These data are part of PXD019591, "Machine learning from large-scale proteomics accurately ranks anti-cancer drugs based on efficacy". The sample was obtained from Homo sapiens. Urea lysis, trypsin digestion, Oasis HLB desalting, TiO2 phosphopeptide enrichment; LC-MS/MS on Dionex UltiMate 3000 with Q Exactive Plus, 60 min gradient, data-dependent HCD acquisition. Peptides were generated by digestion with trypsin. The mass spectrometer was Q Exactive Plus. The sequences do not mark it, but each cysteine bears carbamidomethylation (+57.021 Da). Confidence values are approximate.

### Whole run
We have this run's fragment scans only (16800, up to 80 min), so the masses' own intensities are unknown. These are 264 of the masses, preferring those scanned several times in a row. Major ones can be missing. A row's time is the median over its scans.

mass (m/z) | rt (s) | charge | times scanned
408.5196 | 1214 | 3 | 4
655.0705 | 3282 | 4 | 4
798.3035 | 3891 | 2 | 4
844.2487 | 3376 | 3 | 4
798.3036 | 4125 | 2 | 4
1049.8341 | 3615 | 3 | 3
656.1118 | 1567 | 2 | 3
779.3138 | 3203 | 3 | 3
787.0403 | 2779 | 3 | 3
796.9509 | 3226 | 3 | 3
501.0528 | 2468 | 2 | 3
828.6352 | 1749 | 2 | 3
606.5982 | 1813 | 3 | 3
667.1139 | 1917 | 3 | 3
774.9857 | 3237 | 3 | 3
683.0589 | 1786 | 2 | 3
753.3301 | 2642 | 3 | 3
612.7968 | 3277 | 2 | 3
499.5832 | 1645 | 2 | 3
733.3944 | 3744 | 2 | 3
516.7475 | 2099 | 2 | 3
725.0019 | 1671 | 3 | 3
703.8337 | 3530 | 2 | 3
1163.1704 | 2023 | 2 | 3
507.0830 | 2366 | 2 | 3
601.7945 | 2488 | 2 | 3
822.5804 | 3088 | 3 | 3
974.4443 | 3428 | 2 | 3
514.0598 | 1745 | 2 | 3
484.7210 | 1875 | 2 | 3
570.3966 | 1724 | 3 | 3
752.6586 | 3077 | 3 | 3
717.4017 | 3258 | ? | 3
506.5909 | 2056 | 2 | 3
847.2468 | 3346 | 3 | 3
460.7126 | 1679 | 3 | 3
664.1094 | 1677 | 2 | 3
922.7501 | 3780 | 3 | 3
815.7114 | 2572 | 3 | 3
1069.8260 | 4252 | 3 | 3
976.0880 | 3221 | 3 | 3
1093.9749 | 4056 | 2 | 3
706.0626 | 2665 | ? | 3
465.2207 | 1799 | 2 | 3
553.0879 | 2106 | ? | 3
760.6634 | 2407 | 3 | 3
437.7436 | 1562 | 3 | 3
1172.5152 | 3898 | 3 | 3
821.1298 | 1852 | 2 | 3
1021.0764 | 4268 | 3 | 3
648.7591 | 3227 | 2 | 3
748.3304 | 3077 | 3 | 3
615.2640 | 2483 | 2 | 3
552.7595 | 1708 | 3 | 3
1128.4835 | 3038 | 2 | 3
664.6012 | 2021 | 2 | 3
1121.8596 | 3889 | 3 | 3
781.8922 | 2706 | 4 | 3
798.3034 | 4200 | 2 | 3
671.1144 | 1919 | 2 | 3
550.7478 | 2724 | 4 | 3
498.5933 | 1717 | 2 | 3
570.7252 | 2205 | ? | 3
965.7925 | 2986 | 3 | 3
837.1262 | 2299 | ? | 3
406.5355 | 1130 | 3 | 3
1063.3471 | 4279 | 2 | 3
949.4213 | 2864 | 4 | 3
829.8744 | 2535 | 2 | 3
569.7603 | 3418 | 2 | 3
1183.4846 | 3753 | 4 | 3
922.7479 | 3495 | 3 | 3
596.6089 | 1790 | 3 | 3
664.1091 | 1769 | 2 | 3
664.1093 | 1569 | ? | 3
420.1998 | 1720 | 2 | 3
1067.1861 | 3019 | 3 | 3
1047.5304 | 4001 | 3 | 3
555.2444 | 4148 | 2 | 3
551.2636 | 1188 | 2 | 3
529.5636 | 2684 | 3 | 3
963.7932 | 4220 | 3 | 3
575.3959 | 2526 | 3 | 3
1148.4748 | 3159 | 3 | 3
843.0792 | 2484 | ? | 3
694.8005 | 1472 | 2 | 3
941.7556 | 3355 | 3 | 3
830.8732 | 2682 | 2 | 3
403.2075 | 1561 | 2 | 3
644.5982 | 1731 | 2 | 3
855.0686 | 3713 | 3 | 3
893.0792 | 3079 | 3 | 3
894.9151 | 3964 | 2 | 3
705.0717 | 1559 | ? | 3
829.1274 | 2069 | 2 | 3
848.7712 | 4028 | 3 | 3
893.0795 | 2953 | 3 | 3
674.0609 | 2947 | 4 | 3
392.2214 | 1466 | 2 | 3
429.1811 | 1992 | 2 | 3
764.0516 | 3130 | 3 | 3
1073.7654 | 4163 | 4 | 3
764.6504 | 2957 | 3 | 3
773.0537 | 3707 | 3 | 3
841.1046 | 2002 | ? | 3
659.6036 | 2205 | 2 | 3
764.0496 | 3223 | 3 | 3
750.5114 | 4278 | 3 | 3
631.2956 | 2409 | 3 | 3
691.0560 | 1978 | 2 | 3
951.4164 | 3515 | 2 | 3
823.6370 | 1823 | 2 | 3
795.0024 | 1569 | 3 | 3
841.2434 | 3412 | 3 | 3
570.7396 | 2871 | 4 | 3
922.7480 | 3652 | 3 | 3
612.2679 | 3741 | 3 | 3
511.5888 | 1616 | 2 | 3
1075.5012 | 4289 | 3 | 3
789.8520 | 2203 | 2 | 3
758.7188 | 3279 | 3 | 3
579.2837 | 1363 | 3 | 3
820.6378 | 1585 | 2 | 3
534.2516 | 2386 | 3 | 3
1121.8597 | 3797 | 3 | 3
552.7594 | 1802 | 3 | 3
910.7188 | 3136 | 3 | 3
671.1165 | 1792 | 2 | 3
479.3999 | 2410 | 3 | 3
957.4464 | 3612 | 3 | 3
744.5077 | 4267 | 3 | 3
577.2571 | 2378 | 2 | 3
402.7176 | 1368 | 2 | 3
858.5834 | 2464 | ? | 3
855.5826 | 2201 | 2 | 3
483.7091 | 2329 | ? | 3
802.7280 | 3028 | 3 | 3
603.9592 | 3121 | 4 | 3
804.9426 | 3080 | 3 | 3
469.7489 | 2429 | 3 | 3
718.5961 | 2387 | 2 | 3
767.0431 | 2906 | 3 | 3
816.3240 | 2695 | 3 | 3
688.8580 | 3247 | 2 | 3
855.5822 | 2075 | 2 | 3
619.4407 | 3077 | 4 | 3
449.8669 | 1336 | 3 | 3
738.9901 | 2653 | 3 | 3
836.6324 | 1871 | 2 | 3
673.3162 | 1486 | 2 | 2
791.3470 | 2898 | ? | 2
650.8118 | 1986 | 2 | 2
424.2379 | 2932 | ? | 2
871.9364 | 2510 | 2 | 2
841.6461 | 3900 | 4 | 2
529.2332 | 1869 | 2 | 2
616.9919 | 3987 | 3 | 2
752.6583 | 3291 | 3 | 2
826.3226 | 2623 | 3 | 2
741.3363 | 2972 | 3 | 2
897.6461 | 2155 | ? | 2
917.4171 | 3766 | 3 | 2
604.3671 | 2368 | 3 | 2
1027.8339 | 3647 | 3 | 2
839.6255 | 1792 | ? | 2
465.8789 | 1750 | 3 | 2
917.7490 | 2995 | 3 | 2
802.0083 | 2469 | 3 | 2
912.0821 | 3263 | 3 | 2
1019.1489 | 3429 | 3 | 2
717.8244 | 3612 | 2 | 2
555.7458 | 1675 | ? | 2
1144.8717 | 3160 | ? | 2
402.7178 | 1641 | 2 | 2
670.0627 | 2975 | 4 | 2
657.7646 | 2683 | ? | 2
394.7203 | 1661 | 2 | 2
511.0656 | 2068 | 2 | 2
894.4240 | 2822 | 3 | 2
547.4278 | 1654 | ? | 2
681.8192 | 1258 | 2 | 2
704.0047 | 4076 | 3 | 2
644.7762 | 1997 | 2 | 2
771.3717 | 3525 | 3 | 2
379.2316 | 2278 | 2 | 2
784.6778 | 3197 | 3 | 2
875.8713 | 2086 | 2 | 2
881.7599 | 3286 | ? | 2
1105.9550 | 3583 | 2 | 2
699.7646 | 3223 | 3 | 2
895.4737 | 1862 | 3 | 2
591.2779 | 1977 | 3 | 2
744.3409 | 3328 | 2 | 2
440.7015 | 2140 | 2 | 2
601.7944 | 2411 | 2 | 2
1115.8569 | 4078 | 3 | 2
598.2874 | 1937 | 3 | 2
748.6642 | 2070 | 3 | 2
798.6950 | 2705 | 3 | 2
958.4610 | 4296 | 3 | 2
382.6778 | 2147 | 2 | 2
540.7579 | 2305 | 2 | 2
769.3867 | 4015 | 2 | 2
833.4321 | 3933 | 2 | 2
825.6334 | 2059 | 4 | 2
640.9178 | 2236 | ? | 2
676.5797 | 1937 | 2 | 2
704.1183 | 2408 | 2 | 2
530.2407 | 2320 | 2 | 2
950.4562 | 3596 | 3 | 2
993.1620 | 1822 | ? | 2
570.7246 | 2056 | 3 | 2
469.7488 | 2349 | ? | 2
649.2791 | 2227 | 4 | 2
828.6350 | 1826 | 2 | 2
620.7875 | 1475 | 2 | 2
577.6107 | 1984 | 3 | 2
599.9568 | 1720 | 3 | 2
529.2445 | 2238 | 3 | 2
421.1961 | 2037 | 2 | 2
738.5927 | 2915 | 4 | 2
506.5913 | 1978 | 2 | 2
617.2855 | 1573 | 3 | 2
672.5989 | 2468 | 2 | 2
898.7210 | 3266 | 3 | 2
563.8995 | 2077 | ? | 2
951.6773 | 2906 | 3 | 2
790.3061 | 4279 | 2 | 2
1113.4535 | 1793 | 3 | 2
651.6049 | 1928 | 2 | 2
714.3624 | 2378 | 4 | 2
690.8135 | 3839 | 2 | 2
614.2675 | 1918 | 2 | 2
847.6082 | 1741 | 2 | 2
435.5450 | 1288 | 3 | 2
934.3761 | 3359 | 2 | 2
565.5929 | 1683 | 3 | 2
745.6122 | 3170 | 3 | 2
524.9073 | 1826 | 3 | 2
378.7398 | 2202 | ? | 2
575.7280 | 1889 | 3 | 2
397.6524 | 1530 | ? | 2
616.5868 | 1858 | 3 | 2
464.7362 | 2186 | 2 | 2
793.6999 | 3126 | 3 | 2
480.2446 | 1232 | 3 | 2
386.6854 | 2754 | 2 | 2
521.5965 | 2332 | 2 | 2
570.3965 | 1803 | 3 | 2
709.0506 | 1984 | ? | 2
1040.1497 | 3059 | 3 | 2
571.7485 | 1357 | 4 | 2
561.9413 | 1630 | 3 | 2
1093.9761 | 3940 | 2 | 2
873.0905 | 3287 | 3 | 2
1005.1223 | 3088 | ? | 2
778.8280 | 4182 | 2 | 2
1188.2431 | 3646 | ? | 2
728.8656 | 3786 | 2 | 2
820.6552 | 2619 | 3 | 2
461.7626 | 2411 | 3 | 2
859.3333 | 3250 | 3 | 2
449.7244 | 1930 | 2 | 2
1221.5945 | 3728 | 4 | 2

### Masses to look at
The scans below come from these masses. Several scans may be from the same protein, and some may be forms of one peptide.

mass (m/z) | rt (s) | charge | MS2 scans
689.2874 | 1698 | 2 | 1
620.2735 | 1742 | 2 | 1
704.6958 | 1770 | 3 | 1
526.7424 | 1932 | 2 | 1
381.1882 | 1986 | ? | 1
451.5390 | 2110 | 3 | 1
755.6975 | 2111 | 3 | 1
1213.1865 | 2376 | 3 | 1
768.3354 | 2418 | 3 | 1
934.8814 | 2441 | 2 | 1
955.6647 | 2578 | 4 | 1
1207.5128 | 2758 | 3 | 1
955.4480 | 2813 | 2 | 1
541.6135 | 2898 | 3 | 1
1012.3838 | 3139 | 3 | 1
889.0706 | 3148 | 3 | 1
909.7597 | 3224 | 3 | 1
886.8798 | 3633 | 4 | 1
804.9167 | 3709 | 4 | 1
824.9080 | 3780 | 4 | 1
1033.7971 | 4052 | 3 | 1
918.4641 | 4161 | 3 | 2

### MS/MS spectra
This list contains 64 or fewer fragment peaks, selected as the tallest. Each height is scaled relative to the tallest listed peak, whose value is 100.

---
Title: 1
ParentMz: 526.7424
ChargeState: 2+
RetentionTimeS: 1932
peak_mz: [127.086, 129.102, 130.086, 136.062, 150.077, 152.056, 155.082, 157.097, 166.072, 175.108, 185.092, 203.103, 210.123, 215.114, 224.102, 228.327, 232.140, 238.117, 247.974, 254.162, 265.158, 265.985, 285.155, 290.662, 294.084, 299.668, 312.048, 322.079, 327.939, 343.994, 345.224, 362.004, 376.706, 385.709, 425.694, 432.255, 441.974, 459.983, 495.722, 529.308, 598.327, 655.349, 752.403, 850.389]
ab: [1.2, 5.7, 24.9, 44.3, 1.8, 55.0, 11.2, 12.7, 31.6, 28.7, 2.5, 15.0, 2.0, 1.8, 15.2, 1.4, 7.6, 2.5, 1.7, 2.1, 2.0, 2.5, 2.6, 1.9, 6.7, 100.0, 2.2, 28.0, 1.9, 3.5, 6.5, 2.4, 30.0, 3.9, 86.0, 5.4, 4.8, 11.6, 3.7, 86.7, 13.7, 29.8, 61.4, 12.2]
Candidate: TTPGS[Phospho]PSLGR
Confidence: 99%
Source protein: Tensin-1 (TNS1, Q9HBL0)
Assigned peaks:
* 232.140 = y_2
* 345.224 = y_3
* 432.255 = y_4
* 529.308 = y_5
* 265.158 = y_5^2
* 425.694 = y_8^2
* 203.103 = b_2
* 215.114 = y_2-17
* 598.327 = y_6-98
* 299.668 = y_6-98^2
* 655.349 = y_7-98
* 752.403 = y_8-98
* 376.706 = y_8-98^2
* 185.092 = b_2-18
* 175.108 = a_2
* 127.086 = int PG-28
* 155.082 = int PG
* 322.079 = int PGS[Phospho]

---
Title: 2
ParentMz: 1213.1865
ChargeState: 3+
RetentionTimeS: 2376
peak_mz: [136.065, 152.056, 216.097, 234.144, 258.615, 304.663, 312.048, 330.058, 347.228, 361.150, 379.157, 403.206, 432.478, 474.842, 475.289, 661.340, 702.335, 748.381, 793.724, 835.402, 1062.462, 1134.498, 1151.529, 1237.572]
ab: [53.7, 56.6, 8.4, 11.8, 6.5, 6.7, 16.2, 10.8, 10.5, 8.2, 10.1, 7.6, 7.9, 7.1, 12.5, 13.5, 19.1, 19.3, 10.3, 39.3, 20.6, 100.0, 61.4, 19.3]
Candidate: QSYAPAPHPMAPPS[Phospho]PSTNSSSNNSSNNSSGEQLSK
Confidence: 40%
Competing matches: QSYAPAPHPMAPPSPSTNSSS[Phospho]NNSSNNSSGEQLSK (confidence 10%); QSYAPAPHPMAPPSPSTNSS[Phospho]SNNSSNNSSGEQLSK (confidence 10%); QSYAPAPHPMAPPSPSTNS[Phospho]SSNNSSNNSSGEQLSK (confidence 10%)
Positional isomers that this scan does not fully resolve.
Source protein: RNA-binding motif, single-stranded-interacting protein 3 (RBMS3, Q6XE24), if the peptide is right
Assigned peaks for the first candidate:
* 234.144 = y_2
* 347.228 = y_3
* 475.289 = y_4
* 661.340 = y_6
* 748.381 = y_7
* 835.402 = y_8
* 1237.572 = y_12
* 216.097 = b_2
* 379.157 = b_3
* 1151.529 = b_11
* 361.150 = b_3-18
* 1062.462 = b_10-18
* 1134.498 = b_11-17
* 403.206 = int PAPH

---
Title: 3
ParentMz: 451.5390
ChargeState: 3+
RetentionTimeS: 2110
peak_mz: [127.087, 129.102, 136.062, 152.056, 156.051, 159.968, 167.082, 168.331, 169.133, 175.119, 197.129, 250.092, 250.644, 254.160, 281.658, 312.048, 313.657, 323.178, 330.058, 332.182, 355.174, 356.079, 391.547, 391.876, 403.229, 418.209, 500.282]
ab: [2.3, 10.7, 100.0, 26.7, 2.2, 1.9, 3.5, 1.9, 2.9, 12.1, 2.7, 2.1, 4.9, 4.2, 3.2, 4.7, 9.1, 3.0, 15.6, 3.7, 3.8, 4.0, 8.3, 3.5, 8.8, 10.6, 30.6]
Candidate: RPSM[Oxidation]S[Phospho]PTPLDR
Confidence: 60%
Competing matches: RPSM[Oxidation]SPT[Phospho]PLDR (confidence 20%); RPS[Phospho]M[Oxidation]SPTPLDR (confidence 10%)
Positional isomers that this scan does not fully resolve.
Source protein: Serine/arginine repetitive matrix protein 2 (SRRM2, Q9UQ35)
Assigned peaks for the first candidate:
* 175.119 = y_1
* 403.229 = y_3
* 500.282 = y_4
* 250.644 = y_4^2
* 254.160 = b_2
* 323.178 = b_3-18

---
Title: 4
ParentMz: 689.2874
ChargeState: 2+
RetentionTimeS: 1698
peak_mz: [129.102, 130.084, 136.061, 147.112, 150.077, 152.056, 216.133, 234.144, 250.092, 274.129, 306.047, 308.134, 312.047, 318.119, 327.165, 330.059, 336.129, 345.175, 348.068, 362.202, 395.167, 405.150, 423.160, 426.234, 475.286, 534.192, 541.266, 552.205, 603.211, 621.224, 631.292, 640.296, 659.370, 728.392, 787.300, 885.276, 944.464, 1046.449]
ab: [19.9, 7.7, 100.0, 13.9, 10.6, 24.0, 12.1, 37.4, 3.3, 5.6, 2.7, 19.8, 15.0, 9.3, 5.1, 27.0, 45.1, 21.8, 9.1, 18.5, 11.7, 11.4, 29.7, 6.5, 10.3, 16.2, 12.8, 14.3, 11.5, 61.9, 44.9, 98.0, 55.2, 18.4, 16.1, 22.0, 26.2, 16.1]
Candidate: [Gln->pyro-Glu]-QSHSES[Phospho]PSLQSK
Confidence: 99%
Source protein: Serine/arginine repetitive matrix protein 2 (SRRM2, Q9UQ35)
Assigned peaks:
* 147.112 = y_1
* 234.144 = y_2
* 362.202 = y_3
* 475.286 = y_4
* 659.370 = y_6
* 336.129 = b_3
* 423.160 = b_4
* 552.205 = b_5
* 129.102 = y_1-18
* 130.084 = y_1-17
* 216.133 = y_2-18
* 345.175 = y_3-17
* 728.392 = y_7-98
* 944.464 = y_9-98
* 541.266 = y_10-98^2
* 318.119 = b_3-18
* 405.150 = b_4-18
* 534.192 = b_5-18
* 621.224 = b_6-98
* 885.276 = b_8-18
* 1046.449 = b_10-98
* 308.134 = a_3
* 395.167 = a_4
* 640.296 = p-98^2
* 426.234 = int PSLQ

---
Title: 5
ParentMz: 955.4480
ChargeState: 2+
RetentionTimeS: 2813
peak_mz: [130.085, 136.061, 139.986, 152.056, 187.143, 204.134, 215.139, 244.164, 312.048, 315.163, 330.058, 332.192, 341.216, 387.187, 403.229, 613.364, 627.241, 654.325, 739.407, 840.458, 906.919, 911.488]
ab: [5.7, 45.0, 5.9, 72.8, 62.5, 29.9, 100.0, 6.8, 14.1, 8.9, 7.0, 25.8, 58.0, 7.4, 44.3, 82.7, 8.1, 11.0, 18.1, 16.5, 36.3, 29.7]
Candidate: TLLTGDGGGEATGS[Phospho]PLAQGK
Confidence: 90%
Source protein: Myosin phosphatase Rho-interacting protein (MPRIP, Q6WCQ1)
Assigned peaks:
* 204.134 = y_2
* 332.192 = y_3
* 403.229 = y_4
* 613.364 = y_6
* 215.139 = b_2
* 130.085 = y_1-17
* 315.163 = y_3-17
* 739.407 = y_8-98
* 840.458 = y_9-98
* 911.488 = y_10-98
* 187.143 = a_2
* 387.187 = int LTGD

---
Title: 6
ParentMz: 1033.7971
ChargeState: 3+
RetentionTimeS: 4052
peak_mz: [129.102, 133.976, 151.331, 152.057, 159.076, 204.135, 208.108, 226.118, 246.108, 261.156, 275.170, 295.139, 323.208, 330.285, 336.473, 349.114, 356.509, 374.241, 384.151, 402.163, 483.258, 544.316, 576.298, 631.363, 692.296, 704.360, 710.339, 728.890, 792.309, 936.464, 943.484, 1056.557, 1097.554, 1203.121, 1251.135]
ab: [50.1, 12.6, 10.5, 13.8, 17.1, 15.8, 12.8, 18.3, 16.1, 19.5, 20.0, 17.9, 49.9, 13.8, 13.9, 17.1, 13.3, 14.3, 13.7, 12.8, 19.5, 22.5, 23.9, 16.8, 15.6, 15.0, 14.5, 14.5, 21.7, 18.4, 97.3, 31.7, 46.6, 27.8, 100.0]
Candidate: TGSSS[Phospho]PPGGPPKPGSQLDSMLGS[Phospho]LQSDLNK
Confidence: 70%
Competing matches: TGSS[Phospho]SPPGGPPKPGSQLDSMLGS[Phospho]LQSDLNK (confidence 15%)
Positional isomers that this scan does not fully resolve.
Source protein: Paxillin (PXN, P49023)
Assigned peaks for the first candidate:
* 261.156 = y_2
* 374.241 = y_3
* 576.298 = y_5
* 704.360 = y_6
* 159.076 = b_2
* 246.108 = b_3
* 129.102 = y_1-18
* 943.484 = y_9-98
* 1056.557 = y_10-98
* 936.464 = y_18-98^2
* 1097.554 = y_21-98^2
* 1203.121 = y_24-98^2
* 402.163 = b_5-98
* 323.208 = int PPK
* 483.258 = int PGSQL

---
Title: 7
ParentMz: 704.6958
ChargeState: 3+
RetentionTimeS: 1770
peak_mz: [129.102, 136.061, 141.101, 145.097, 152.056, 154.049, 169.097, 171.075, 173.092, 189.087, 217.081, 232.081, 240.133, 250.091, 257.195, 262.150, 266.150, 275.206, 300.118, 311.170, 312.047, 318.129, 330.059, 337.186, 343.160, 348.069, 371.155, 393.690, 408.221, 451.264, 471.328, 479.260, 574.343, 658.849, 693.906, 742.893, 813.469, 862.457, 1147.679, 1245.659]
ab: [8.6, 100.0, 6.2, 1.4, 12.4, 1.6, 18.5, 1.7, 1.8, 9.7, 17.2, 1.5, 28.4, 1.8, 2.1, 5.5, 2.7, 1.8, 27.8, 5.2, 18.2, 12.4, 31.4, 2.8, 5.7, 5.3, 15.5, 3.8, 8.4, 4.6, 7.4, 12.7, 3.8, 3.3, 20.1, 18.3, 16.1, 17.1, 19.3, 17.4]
Candidate: SETAPAAPAAPAPAEKT[Phospho]PVKK
Confidence: 90%
Source protein: Histone H1.4 (H1-4, P10412)
Assigned peaks:
* 275.206 = y_2
* 471.328 = y_4
* 1245.659 = y_11
* 658.849 = y_12^2
* 742.893 = y_14^2
* 862.457 = y_17^2
* 217.081 = b_2
* 318.129 = b_3
* 129.102 = y_1-18
* 257.195 = y_2-18
* 1147.679 = y_11-98
* 574.343 = y_11-98^2
* 693.906 = y_14-98^2
* 813.469 = y_17-98^2
* 300.118 = b_3-18
* 371.155 = b_4-18
* 189.087 = a_2
* 141.101 = int AP-28
* 145.097 = int TA-28
* 169.097 = int AP
* 173.092 = int TA
* 240.133 = int APA
* 266.150 = int PAP
* 311.170 = int APAA
* 337.186 = int PAAP
* 408.221 = int PAAPA
* 479.260 = int PAAPAA

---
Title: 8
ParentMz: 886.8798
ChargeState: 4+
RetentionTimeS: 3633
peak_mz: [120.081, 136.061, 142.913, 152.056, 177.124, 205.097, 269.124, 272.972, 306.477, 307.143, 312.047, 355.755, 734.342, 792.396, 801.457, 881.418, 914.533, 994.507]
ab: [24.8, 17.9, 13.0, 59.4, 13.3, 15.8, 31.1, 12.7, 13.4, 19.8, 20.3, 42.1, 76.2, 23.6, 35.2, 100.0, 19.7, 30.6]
Candidate: GFVPAGES[Phospho]SSEAGGENYKDADECLLFGQEICK
Confidence: 15%
Competing matches: GFVPAGESSS[Phospho]EAGGENYKDADECLLFGQEICK (confidence 15%); GFVPAGESS[Phospho]SEAGGENYKDADECLLFGQEICK (confidence 15%); GFVPAGESSSEAGGENY[Phospho]KDADECLLFGQEICK (confidence 10%)
Positional isomers that this scan does not fully resolve.
Source protein: Latent-transforming growth factor beta-binding protein 1 (LTBP1, Q14766), if the peptide is right
Assigned peaks for the first candidate:
* 307.143 = y_2
* 734.342 = y_6
* 881.418 = y_7
* 994.507 = y_8
* 205.097 = b_2
* 120.081 = imm. F

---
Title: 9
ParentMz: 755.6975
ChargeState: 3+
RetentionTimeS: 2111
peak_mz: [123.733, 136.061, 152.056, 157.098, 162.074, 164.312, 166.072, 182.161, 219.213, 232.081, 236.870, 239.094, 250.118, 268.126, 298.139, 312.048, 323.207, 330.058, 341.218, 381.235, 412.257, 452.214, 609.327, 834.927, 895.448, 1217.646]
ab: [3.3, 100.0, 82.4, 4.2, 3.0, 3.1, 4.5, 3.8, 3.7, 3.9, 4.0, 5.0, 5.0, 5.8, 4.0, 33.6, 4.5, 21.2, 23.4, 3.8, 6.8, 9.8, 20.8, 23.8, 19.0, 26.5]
Candidate: AAPSTAPAEAT[Phospho]PPKPGEAEAPPK
Confidence: 55%
Source protein: BAG family molecular chaperone regulator 3 (BAG3, O95817), if the peptide is right
Assigned peaks:
* 341.218 = y_3
* 412.257 = y_4
* 895.448 = y_9
* 1217.646 = y_12
* 609.327 = y_12^2
* 323.207 = y_3-18
* 834.927 = y_17-98^2
* 298.139 = int PAE

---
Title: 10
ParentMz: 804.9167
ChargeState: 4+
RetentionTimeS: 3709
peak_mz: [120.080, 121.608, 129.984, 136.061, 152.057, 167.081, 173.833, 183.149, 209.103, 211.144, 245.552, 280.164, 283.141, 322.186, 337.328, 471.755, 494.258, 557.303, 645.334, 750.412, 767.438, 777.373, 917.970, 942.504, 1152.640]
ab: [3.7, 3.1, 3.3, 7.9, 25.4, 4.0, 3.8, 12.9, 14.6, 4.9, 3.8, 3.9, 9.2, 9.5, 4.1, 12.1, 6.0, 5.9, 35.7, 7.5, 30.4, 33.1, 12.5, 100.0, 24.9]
Candidate: AHLESLVASRPS[Phospho]PQPLAETPIPSLPEFPR
Confidence: 70%
Competing matches: AHLESLVAS[Phospho]RPSPQPLAETPIPSLPEFPR (confidence 15%)
Positional isomers that this scan does not fully resolve.
Source protein: Tensin-1 (TNS1, Q9HBL0)
Assigned peaks for the first candidate:
* 645.334 = y_5
* 942.504 = y_8
* 471.755 = y_8^2
* 1152.640 = y_10
* 209.103 = b_2
* 322.186 = b_3
* 750.412 = b_7
* 777.373 = b_14^2
* 917.970 = b_17^2
* 183.149 = int PL-28
* 211.144 = int PL
* 120.080 = imm. F

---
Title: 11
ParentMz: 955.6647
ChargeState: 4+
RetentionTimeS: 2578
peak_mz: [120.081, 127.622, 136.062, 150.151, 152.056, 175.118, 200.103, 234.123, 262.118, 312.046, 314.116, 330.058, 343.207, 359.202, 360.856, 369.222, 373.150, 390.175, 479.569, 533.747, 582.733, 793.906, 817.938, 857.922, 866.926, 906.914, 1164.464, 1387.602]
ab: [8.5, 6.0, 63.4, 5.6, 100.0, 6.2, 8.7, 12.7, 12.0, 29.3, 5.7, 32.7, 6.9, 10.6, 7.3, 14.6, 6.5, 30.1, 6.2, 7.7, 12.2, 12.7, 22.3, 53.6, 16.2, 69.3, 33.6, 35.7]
Candidate: not identified

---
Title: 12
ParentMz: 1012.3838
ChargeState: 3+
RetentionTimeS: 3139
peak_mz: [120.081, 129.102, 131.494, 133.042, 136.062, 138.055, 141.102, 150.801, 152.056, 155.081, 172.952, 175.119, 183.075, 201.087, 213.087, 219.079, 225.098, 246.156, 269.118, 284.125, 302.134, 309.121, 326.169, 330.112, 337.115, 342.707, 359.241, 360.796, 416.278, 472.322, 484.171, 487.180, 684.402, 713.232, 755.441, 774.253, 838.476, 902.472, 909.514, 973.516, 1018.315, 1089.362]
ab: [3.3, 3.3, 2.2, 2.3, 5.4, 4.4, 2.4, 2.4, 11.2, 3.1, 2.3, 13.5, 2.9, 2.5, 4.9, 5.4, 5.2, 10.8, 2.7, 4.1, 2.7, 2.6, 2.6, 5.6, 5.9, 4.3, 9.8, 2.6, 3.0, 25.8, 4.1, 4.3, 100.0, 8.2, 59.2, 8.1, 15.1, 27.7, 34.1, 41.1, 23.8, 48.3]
Candidate: HSMMGDDEDACS[Phospho]DTEATEAM[Oxidation]APDILAR
Confidence: 40%
Competing matches: HSMMGDDEDACSDT[Phospho]EATEAM[Oxidation]APDILAR (confidence 35%); HSMMGDDEDACSDTEAT[Phospho]EAM[Oxidation]APDILAR (confidence 20%)
Positional isomers that this scan does not fully resolve.
Source protein: Protein phosphatase inhibitor 2 (PPP1R2, P41236)
Assigned peaks for the first candidate:
* 175.119 = y_1
* 246.156 = y_2
* 359.241 = y_3
* 472.322 = y_4
* 684.402 = y_6
* 342.707 = y_6^2
* 755.441 = y_7
* 902.472 = y_8
* 973.516 = y_9
* 225.098 = b_2
* 487.180 = b_4
* 330.112 = b_6^2
* 774.253 = b_7
* 1018.315 = b_9
* 1089.362 = b_10
* 838.476 = y_8-64
* 909.514 = y_9-64
* 183.075 = int EA-18
* 201.087 = int EA
* 213.087 = int PD
* 219.079 = int SM
* 284.125 = int APD
* 302.134 = int TEA
* 326.169 = int PDI
* 133.042 = imm. C(cam)

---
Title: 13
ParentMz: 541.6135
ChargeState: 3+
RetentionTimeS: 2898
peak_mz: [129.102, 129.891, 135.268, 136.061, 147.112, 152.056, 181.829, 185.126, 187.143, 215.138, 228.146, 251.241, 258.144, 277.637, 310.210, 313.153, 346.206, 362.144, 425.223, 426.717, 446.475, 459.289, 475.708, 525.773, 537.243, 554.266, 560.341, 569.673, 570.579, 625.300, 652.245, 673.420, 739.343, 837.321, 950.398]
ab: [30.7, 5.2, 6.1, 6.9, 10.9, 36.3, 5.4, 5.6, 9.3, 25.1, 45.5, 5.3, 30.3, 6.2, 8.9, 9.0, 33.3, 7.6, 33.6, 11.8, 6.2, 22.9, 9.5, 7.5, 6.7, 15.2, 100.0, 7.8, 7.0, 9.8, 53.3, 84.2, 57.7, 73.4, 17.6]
Candidate: RAS[Phospho]QEANLLTLAQK
Confidence: 99%
Source protein: Mitotic deacetylase-associated SANT domain protein (MIDEAS, Q6PJG2)
Assigned peaks:
* 147.112 = y_1
* 346.206 = y_3
* 459.289 = y_4
* 560.341 = y_5
* 673.420 = y_6
* 228.146 = b_2
* 652.245 = b_5
* 362.144 = b_6^2
* 837.321 = b_7
* 950.398 = b_8
* 475.708 = b_8^2
* 129.102 = y_1-18
* 258.144 = y_2-17
* 425.223 = b_4-98
* 554.266 = b_5-98
* 277.637 = b_5-98^2
* 625.300 = b_6-98
* 313.153 = b_6-98^2
* 739.343 = b_7-98
* 426.717 = b_8-98^2
* 185.126 = int LA
* 187.143 = int LT-28
* 215.138 = int LT

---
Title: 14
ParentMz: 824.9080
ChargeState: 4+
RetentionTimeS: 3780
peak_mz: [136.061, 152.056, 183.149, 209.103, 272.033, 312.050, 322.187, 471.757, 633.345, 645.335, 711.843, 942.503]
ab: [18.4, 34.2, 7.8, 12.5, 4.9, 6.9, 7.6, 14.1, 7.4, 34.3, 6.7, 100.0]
Candidate: AHLESLVASRPS[Phospho]PQPLAET[Phospho]PIPSLPEFPR
Confidence: 20%
Competing matches: AHLES[Phospho]LVASRPS[Phospho]PQPLAETPIPSLPEFPR (confidence 15%); AHLES[Phospho]LVASRPSPQPLAET[Phospho]PIPSLPEFPR (confidence 15%)
Positional isomers that this scan does not fully resolve.
Source protein: Tensin-1 (TNS1, Q9HBL0), if the peptide is right
Assigned peaks for the first candidate:
* 645.335 = y_5
* 942.503 = y_8
* 471.757 = y_8^2
* 209.103 = b_2
* 322.187 = b_3

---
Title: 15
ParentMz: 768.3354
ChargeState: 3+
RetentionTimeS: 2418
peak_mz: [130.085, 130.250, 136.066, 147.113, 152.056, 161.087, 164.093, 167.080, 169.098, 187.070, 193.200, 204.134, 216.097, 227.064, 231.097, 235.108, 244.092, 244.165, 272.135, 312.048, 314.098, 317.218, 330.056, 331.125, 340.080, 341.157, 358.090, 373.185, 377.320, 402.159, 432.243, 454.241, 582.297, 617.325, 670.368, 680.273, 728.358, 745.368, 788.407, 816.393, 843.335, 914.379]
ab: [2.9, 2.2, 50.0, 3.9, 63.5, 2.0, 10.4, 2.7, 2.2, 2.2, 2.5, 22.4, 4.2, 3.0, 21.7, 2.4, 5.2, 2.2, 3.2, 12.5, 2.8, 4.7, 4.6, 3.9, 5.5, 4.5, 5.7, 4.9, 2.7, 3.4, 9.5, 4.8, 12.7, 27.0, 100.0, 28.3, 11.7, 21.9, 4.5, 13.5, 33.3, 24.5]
Candidate: RDS[Phospho]LGAYASQDANEQGQDLGK
Confidence: 99%
Source protein: 182 kDa tankyrase-1-binding protein (TNKS1BP1, Q9C0C2)
Assigned peaks:
* 147.113 = y_1
* 204.134 = y_2
* 317.218 = y_3
* 432.243 = y_4
* 617.325 = y_6
* 272.135 = b_2
* 680.273 = b_6
* 843.335 = b_7
* 914.379 = b_8
* 130.085 = y_1-17
* 728.358 = y_7-17
* 341.157 = b_3-98
* 454.241 = b_4-98
* 582.297 = b_6-98
* 745.368 = b_7-98
* 373.185 = b_7-98^2
* 816.393 = b_8-98
* 187.070 = int DA
* 216.097 = int SQ
* 235.108 = int AY
* 244.092 = int QD
* 331.125 = int SQD
* 402.159 = int ASQD

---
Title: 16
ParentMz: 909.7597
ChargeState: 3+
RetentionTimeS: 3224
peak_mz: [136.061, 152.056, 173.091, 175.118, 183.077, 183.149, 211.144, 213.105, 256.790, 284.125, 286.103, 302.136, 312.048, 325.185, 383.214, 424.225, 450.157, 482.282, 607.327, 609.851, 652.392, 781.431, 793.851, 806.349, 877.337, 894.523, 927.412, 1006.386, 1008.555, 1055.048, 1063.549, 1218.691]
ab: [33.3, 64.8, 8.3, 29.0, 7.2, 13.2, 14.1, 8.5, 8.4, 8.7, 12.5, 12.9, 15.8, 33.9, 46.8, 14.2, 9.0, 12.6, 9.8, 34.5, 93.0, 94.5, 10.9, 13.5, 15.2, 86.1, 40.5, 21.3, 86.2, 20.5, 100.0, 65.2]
Candidate: EATSDPSRT[Phospho]PEEEPLNLEGLVAHR
Confidence: 65%
Competing matches: EATSDPS[Phospho]RTPEEEPLNLEGLVAHR (confidence 20%)
Positional isomers that this scan does not fully resolve.
Source protein: Tensin-1 (TNS1, Q9HBL0)
Assigned peaks for the first candidate:
* 175.118 = y_1
* 383.214 = y_3
* 482.282 = y_4
* 652.392 = y_6
* 781.431 = y_7
* 894.523 = y_8
* 1008.555 = y_9
* 1218.691 = y_11
* 609.851 = y_11^2
* 302.136 = b_3
* 1063.549 = y_19-98^2
* 183.077 = b_2-18
* 284.125 = b_3-18
* 927.412 = b_9-98
* 173.091 = a_2
* 183.149 = int PL-28
* 211.144 = int PL
* 325.185 = int PLN

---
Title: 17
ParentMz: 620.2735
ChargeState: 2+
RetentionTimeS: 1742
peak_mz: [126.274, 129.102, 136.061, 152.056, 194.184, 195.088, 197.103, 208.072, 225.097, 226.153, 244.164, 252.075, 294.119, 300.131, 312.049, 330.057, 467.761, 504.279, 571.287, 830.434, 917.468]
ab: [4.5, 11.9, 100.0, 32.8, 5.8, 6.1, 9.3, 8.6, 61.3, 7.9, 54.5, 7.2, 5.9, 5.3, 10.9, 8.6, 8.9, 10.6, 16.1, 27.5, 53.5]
Candidate: SHSGSIS[Phospho]PYPK
Confidence: 65%
Competing matches: SHSGS[Phospho]ISPYPK (confidence 15%); SHS[Phospho]GSISPYPK (confidence 10%)
Positional isomers that this scan does not fully resolve.
Source protein: Serine/arginine repetitive matrix protein 2 (SRRM2, Q9UQ35)
Assigned peaks for the first candidate:
* 244.164 = y_2
* 504.279 = y_4
* 225.097 = b_2
* 129.102 = y_1-18
* 226.153 = y_2-18
* 830.434 = y_8-98
* 917.468 = y_9-98
* 294.119 = b_3-18
* 197.103 = a_2
* 571.287 = p-98^2

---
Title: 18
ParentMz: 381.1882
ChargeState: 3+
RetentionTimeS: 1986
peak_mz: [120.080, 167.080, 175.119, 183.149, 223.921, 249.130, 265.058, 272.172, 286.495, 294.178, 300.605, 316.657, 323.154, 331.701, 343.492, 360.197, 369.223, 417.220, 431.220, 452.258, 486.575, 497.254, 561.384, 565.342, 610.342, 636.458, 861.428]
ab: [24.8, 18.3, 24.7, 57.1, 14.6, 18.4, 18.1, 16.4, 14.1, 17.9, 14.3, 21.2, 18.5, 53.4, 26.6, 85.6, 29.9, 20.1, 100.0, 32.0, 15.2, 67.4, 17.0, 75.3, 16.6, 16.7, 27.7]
Candidate: LPS[Phospho]PGLHGQR
Confidence: 99%
Source protein: Zinc finger protein GLI2 (GLI2, P10070)
Assigned peaks:
* 175.119 = y_1
* 360.197 = y_3
* 497.254 = y_4
* 249.130 = y_4^2
* 610.342 = y_5
* 343.492 = y_9^3
* 417.220 = y_8-98^2
* 183.149 = a_2

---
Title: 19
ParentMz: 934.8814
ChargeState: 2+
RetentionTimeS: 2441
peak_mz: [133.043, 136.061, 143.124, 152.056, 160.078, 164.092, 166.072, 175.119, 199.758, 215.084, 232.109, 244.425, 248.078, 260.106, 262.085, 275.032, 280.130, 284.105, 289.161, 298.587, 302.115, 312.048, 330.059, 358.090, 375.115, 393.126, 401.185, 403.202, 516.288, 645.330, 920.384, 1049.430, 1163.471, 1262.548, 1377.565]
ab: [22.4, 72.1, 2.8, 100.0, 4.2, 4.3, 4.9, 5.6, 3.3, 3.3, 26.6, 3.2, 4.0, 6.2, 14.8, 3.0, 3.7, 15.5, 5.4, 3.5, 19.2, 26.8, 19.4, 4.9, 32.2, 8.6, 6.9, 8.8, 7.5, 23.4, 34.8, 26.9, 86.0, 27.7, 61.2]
Candidate: MTCVDVNECDELNNR
Confidence: 99%
Source protein: Latent-transforming growth factor beta-binding protein 1 (LTBP1, Q14766)
Assigned peaks:
* 175.119 = y_1
* 289.161 = y_2
* 403.202 = y_3
* 516.288 = y_4
* 645.330 = y_5
* 920.384 = y_7
* 1049.430 = y_8
* 1163.471 = y_9
* 1262.548 = y_10
* 1377.565 = y_11
* 393.126 = b_3
* 215.084 = b_2-18
* 375.115 = b_3-18
* 232.109 = int CV-28
* 260.106 = int CV
* 262.085 = int TC
* 133.043 = imm. C(cam)

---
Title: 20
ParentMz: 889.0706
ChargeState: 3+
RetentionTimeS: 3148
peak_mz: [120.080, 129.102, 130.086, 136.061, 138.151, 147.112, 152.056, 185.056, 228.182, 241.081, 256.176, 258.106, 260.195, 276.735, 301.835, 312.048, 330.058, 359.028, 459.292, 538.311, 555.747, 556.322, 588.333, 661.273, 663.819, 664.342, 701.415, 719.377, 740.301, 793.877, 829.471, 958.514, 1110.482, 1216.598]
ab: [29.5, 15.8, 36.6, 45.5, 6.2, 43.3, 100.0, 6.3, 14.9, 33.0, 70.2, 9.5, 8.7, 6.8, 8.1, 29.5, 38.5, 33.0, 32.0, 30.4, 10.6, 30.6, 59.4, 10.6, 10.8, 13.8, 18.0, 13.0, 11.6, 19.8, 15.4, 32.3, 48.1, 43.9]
Candidate: RVPGQGS[Phospho]SEDDLQEEEQIEQAIK
Confidence: 60%
Competing matches: RVPGQGSS[Phospho]EDDLQEEEQIEQAIK (confidence 40%)
Positional isomers that this scan does not fully resolve.
Source protein: Secretogranin-2 (SCG2, P13521)
Assigned peaks for the first candidate:
* 147.112 = y_1
* 260.195 = y_2
* 459.292 = y_4
* 588.333 = y_5
* 701.415 = y_6
* 829.471 = y_7
* 958.514 = y_8
* 1216.598 = y_10
* 256.176 = b_2
* 538.311 = b_5
* 661.273 = b_12^2
* 129.102 = y_1-18
* 130.086 = y_1-17
* 663.819 = y_11-18^2
* 120.080 = b_2-17^2
* 664.342 = b_7-98
* 1110.482 = b_11-98
* 555.747 = b_11-98^2
* 228.182 = a_2
* 258.106 = int QE

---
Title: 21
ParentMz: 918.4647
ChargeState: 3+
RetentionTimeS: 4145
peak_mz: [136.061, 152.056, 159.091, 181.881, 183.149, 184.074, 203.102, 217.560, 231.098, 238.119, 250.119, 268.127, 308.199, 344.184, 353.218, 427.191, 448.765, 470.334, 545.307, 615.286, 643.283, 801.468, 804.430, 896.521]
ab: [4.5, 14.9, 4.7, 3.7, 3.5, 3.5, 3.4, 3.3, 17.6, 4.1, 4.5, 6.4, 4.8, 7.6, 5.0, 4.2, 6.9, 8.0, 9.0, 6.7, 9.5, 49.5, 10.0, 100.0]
Candidate: T[Phospho]Q[Deamidated]LWASEPGTPPLPTSLPSQNPILK
Confidence: 40%
Source protein: Serrate RNA effector molecule homolog (SRRT, Q9BXP5), if the peptide is right
Assigned peaks:
* 470.334 = y_4
* 896.521 = y_8
* 448.765 = y_8^2
* 801.468 = y_15^2
* 308.199 = int PPL
* 427.191 = int PSQN
* 159.091 = imm. W

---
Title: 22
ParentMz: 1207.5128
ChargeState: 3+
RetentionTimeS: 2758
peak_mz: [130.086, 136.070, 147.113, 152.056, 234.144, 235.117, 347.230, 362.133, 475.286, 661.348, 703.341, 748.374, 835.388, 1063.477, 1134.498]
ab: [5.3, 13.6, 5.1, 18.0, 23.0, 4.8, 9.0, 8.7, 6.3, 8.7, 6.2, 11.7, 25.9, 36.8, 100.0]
Candidate: [Gln->pyro-Glu]-QSYAPAPHPMAPPS[Phospho]PSTNSSSNNSSNNSSGEQLSK
Confidence: 30%
Competing matches: [Gln->pyro-Glu]-QSYAPAPHPMAPPSPSTNSSSNNSS[Phospho]NNSSGEQLSK (confidence 10%); [Gln->pyro-Glu]-QSYAPAPHPMAPPSPSTNSSSNNS[Phospho]SNNSSGEQLSK (confidence 5%); [Gln->pyro-Glu]-QSYAPAPHPMAPPSPSTNSSS[Phospho]NNSSNNSSGEQLSK (confidence 5%)
Positional isomers that this scan does not fully resolve.
Source protein: RNA-binding motif, single-stranded-interacting protein 3 (RBMS3, Q6XE24), if the peptide is right
Assigned peaks for the first candidate:
* 147.113 = y_1
* 234.144 = y_2
* 347.230 = y_3
* 475.286 = y_4
* 661.348 = y_6
* 748.374 = y_7
* 362.133 = b_3
* 1063.477 = b_10
* 1134.498 = b_11
* 130.086 = y_1-17
* 235.117 = int PH

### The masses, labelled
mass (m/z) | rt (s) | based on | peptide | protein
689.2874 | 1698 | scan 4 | [Gln->pyro-Glu]-QSHSES[Phospho]PSLQSK | SRRM2
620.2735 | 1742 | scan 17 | SHSGSIS[Phospho]PYPK (site uncertain) | SRRM2
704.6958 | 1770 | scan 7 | SETAPAAPAAPAPAEKT[Phospho]PVKK | H1-4
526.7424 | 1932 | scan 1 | TTPGS[Phospho]PSLGR | TNS1
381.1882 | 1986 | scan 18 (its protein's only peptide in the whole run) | LPS[Phospho]PGLHGQR | GLI2 (rests on one peptide)
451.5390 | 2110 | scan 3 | RPSM[Oxidation]S[Phospho]PTPLDR (site uncertain) | SRRM2
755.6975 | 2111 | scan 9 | AAPSTAPAEAT[Phospho]PPKPGEAEAPPK (uncertain) | BAG3, if the peptide is right
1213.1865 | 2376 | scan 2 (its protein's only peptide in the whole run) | QSYAPAPHPMAPPS[Phospho]PSTNSSSNNSSNNSSGEQLSK (only a guess) | RBMS3, if the peptide is right (rests on one peptide)
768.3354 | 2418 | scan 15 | RDS[Phospho]LGAYASQDANEQGQDLGK | TNKS1BP1
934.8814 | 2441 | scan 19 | MTCVDVNECDELNNR | LTBP1
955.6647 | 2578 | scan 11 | no label | -
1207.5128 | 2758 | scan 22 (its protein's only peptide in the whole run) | [Gln->pyro-Glu]-QSYAPAPHPMAPPS[Phospho]PSTNSSSNNSSNNSSGEQLSK (only a guess) | RBMS3, if the peptide is right (rests on one peptide)
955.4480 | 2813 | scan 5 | TLLTGDGGGEATGS[Phospho]PLAQGK | MPRIP
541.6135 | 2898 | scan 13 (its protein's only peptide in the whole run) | RAS[Phospho]QEANLLTLAQK | MIDEAS (rests on one peptide)
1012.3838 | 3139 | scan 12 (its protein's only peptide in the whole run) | HSMMGDDEDACS[Phospho]DTEATEAM[Oxidation]APDILAR (site uncertain) | PPP1R2 (rests on one peptide)
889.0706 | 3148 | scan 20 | RVPGQGS[Phospho]SEDDLQEEEQIEQAIK (site uncertain) | SCG2
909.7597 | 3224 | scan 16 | EATSDPSRT[Phospho]PEEEPLNLEGLVAHR (site uncertain) | TNS1
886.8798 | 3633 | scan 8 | GFVPAGES[Phospho]SSEAGGENYKDADECLLFGQEICK (only a guess) | LTBP1, if the peptide is right
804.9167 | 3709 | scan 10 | AHLESLVASRPS[Phospho]PQPLAETPIPSLPEFPR (site uncertain) | TNS1
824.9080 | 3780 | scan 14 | AHLESLVASRPS[Phospho]PQPLAET[Phospho]PIPSLPEFPR (only a guess) | TNS1, if the peptide is right
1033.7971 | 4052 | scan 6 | TGSSS[Phospho]PPGGPPKPGSQLDSMLGS[Phospho]LQSDLNK (site uncertain) | PXN
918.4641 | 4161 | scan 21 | T[Phospho]Q[Deamidated]LWASEPGTPPLPTSLPSQNPILK (only a guess) | SRRT, if the peptide is right

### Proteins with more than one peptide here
- Scans 1, 10 and 16: 3 peptides of Tensin-1 (TNS1, Q9HBL0). These scans cover residues 795-823, 977-1000 and 1369-1378 of its 1839 residues. Scan 14 may belong here too.
- Scans 3, 4 and 17: 3 peptides of Serine/arginine repetitive matrix protein 2 (SRRM2, Q9UQ35). These scans cover residues 988-998, 1078-1089 and 2119-2129 of its 2752 residues.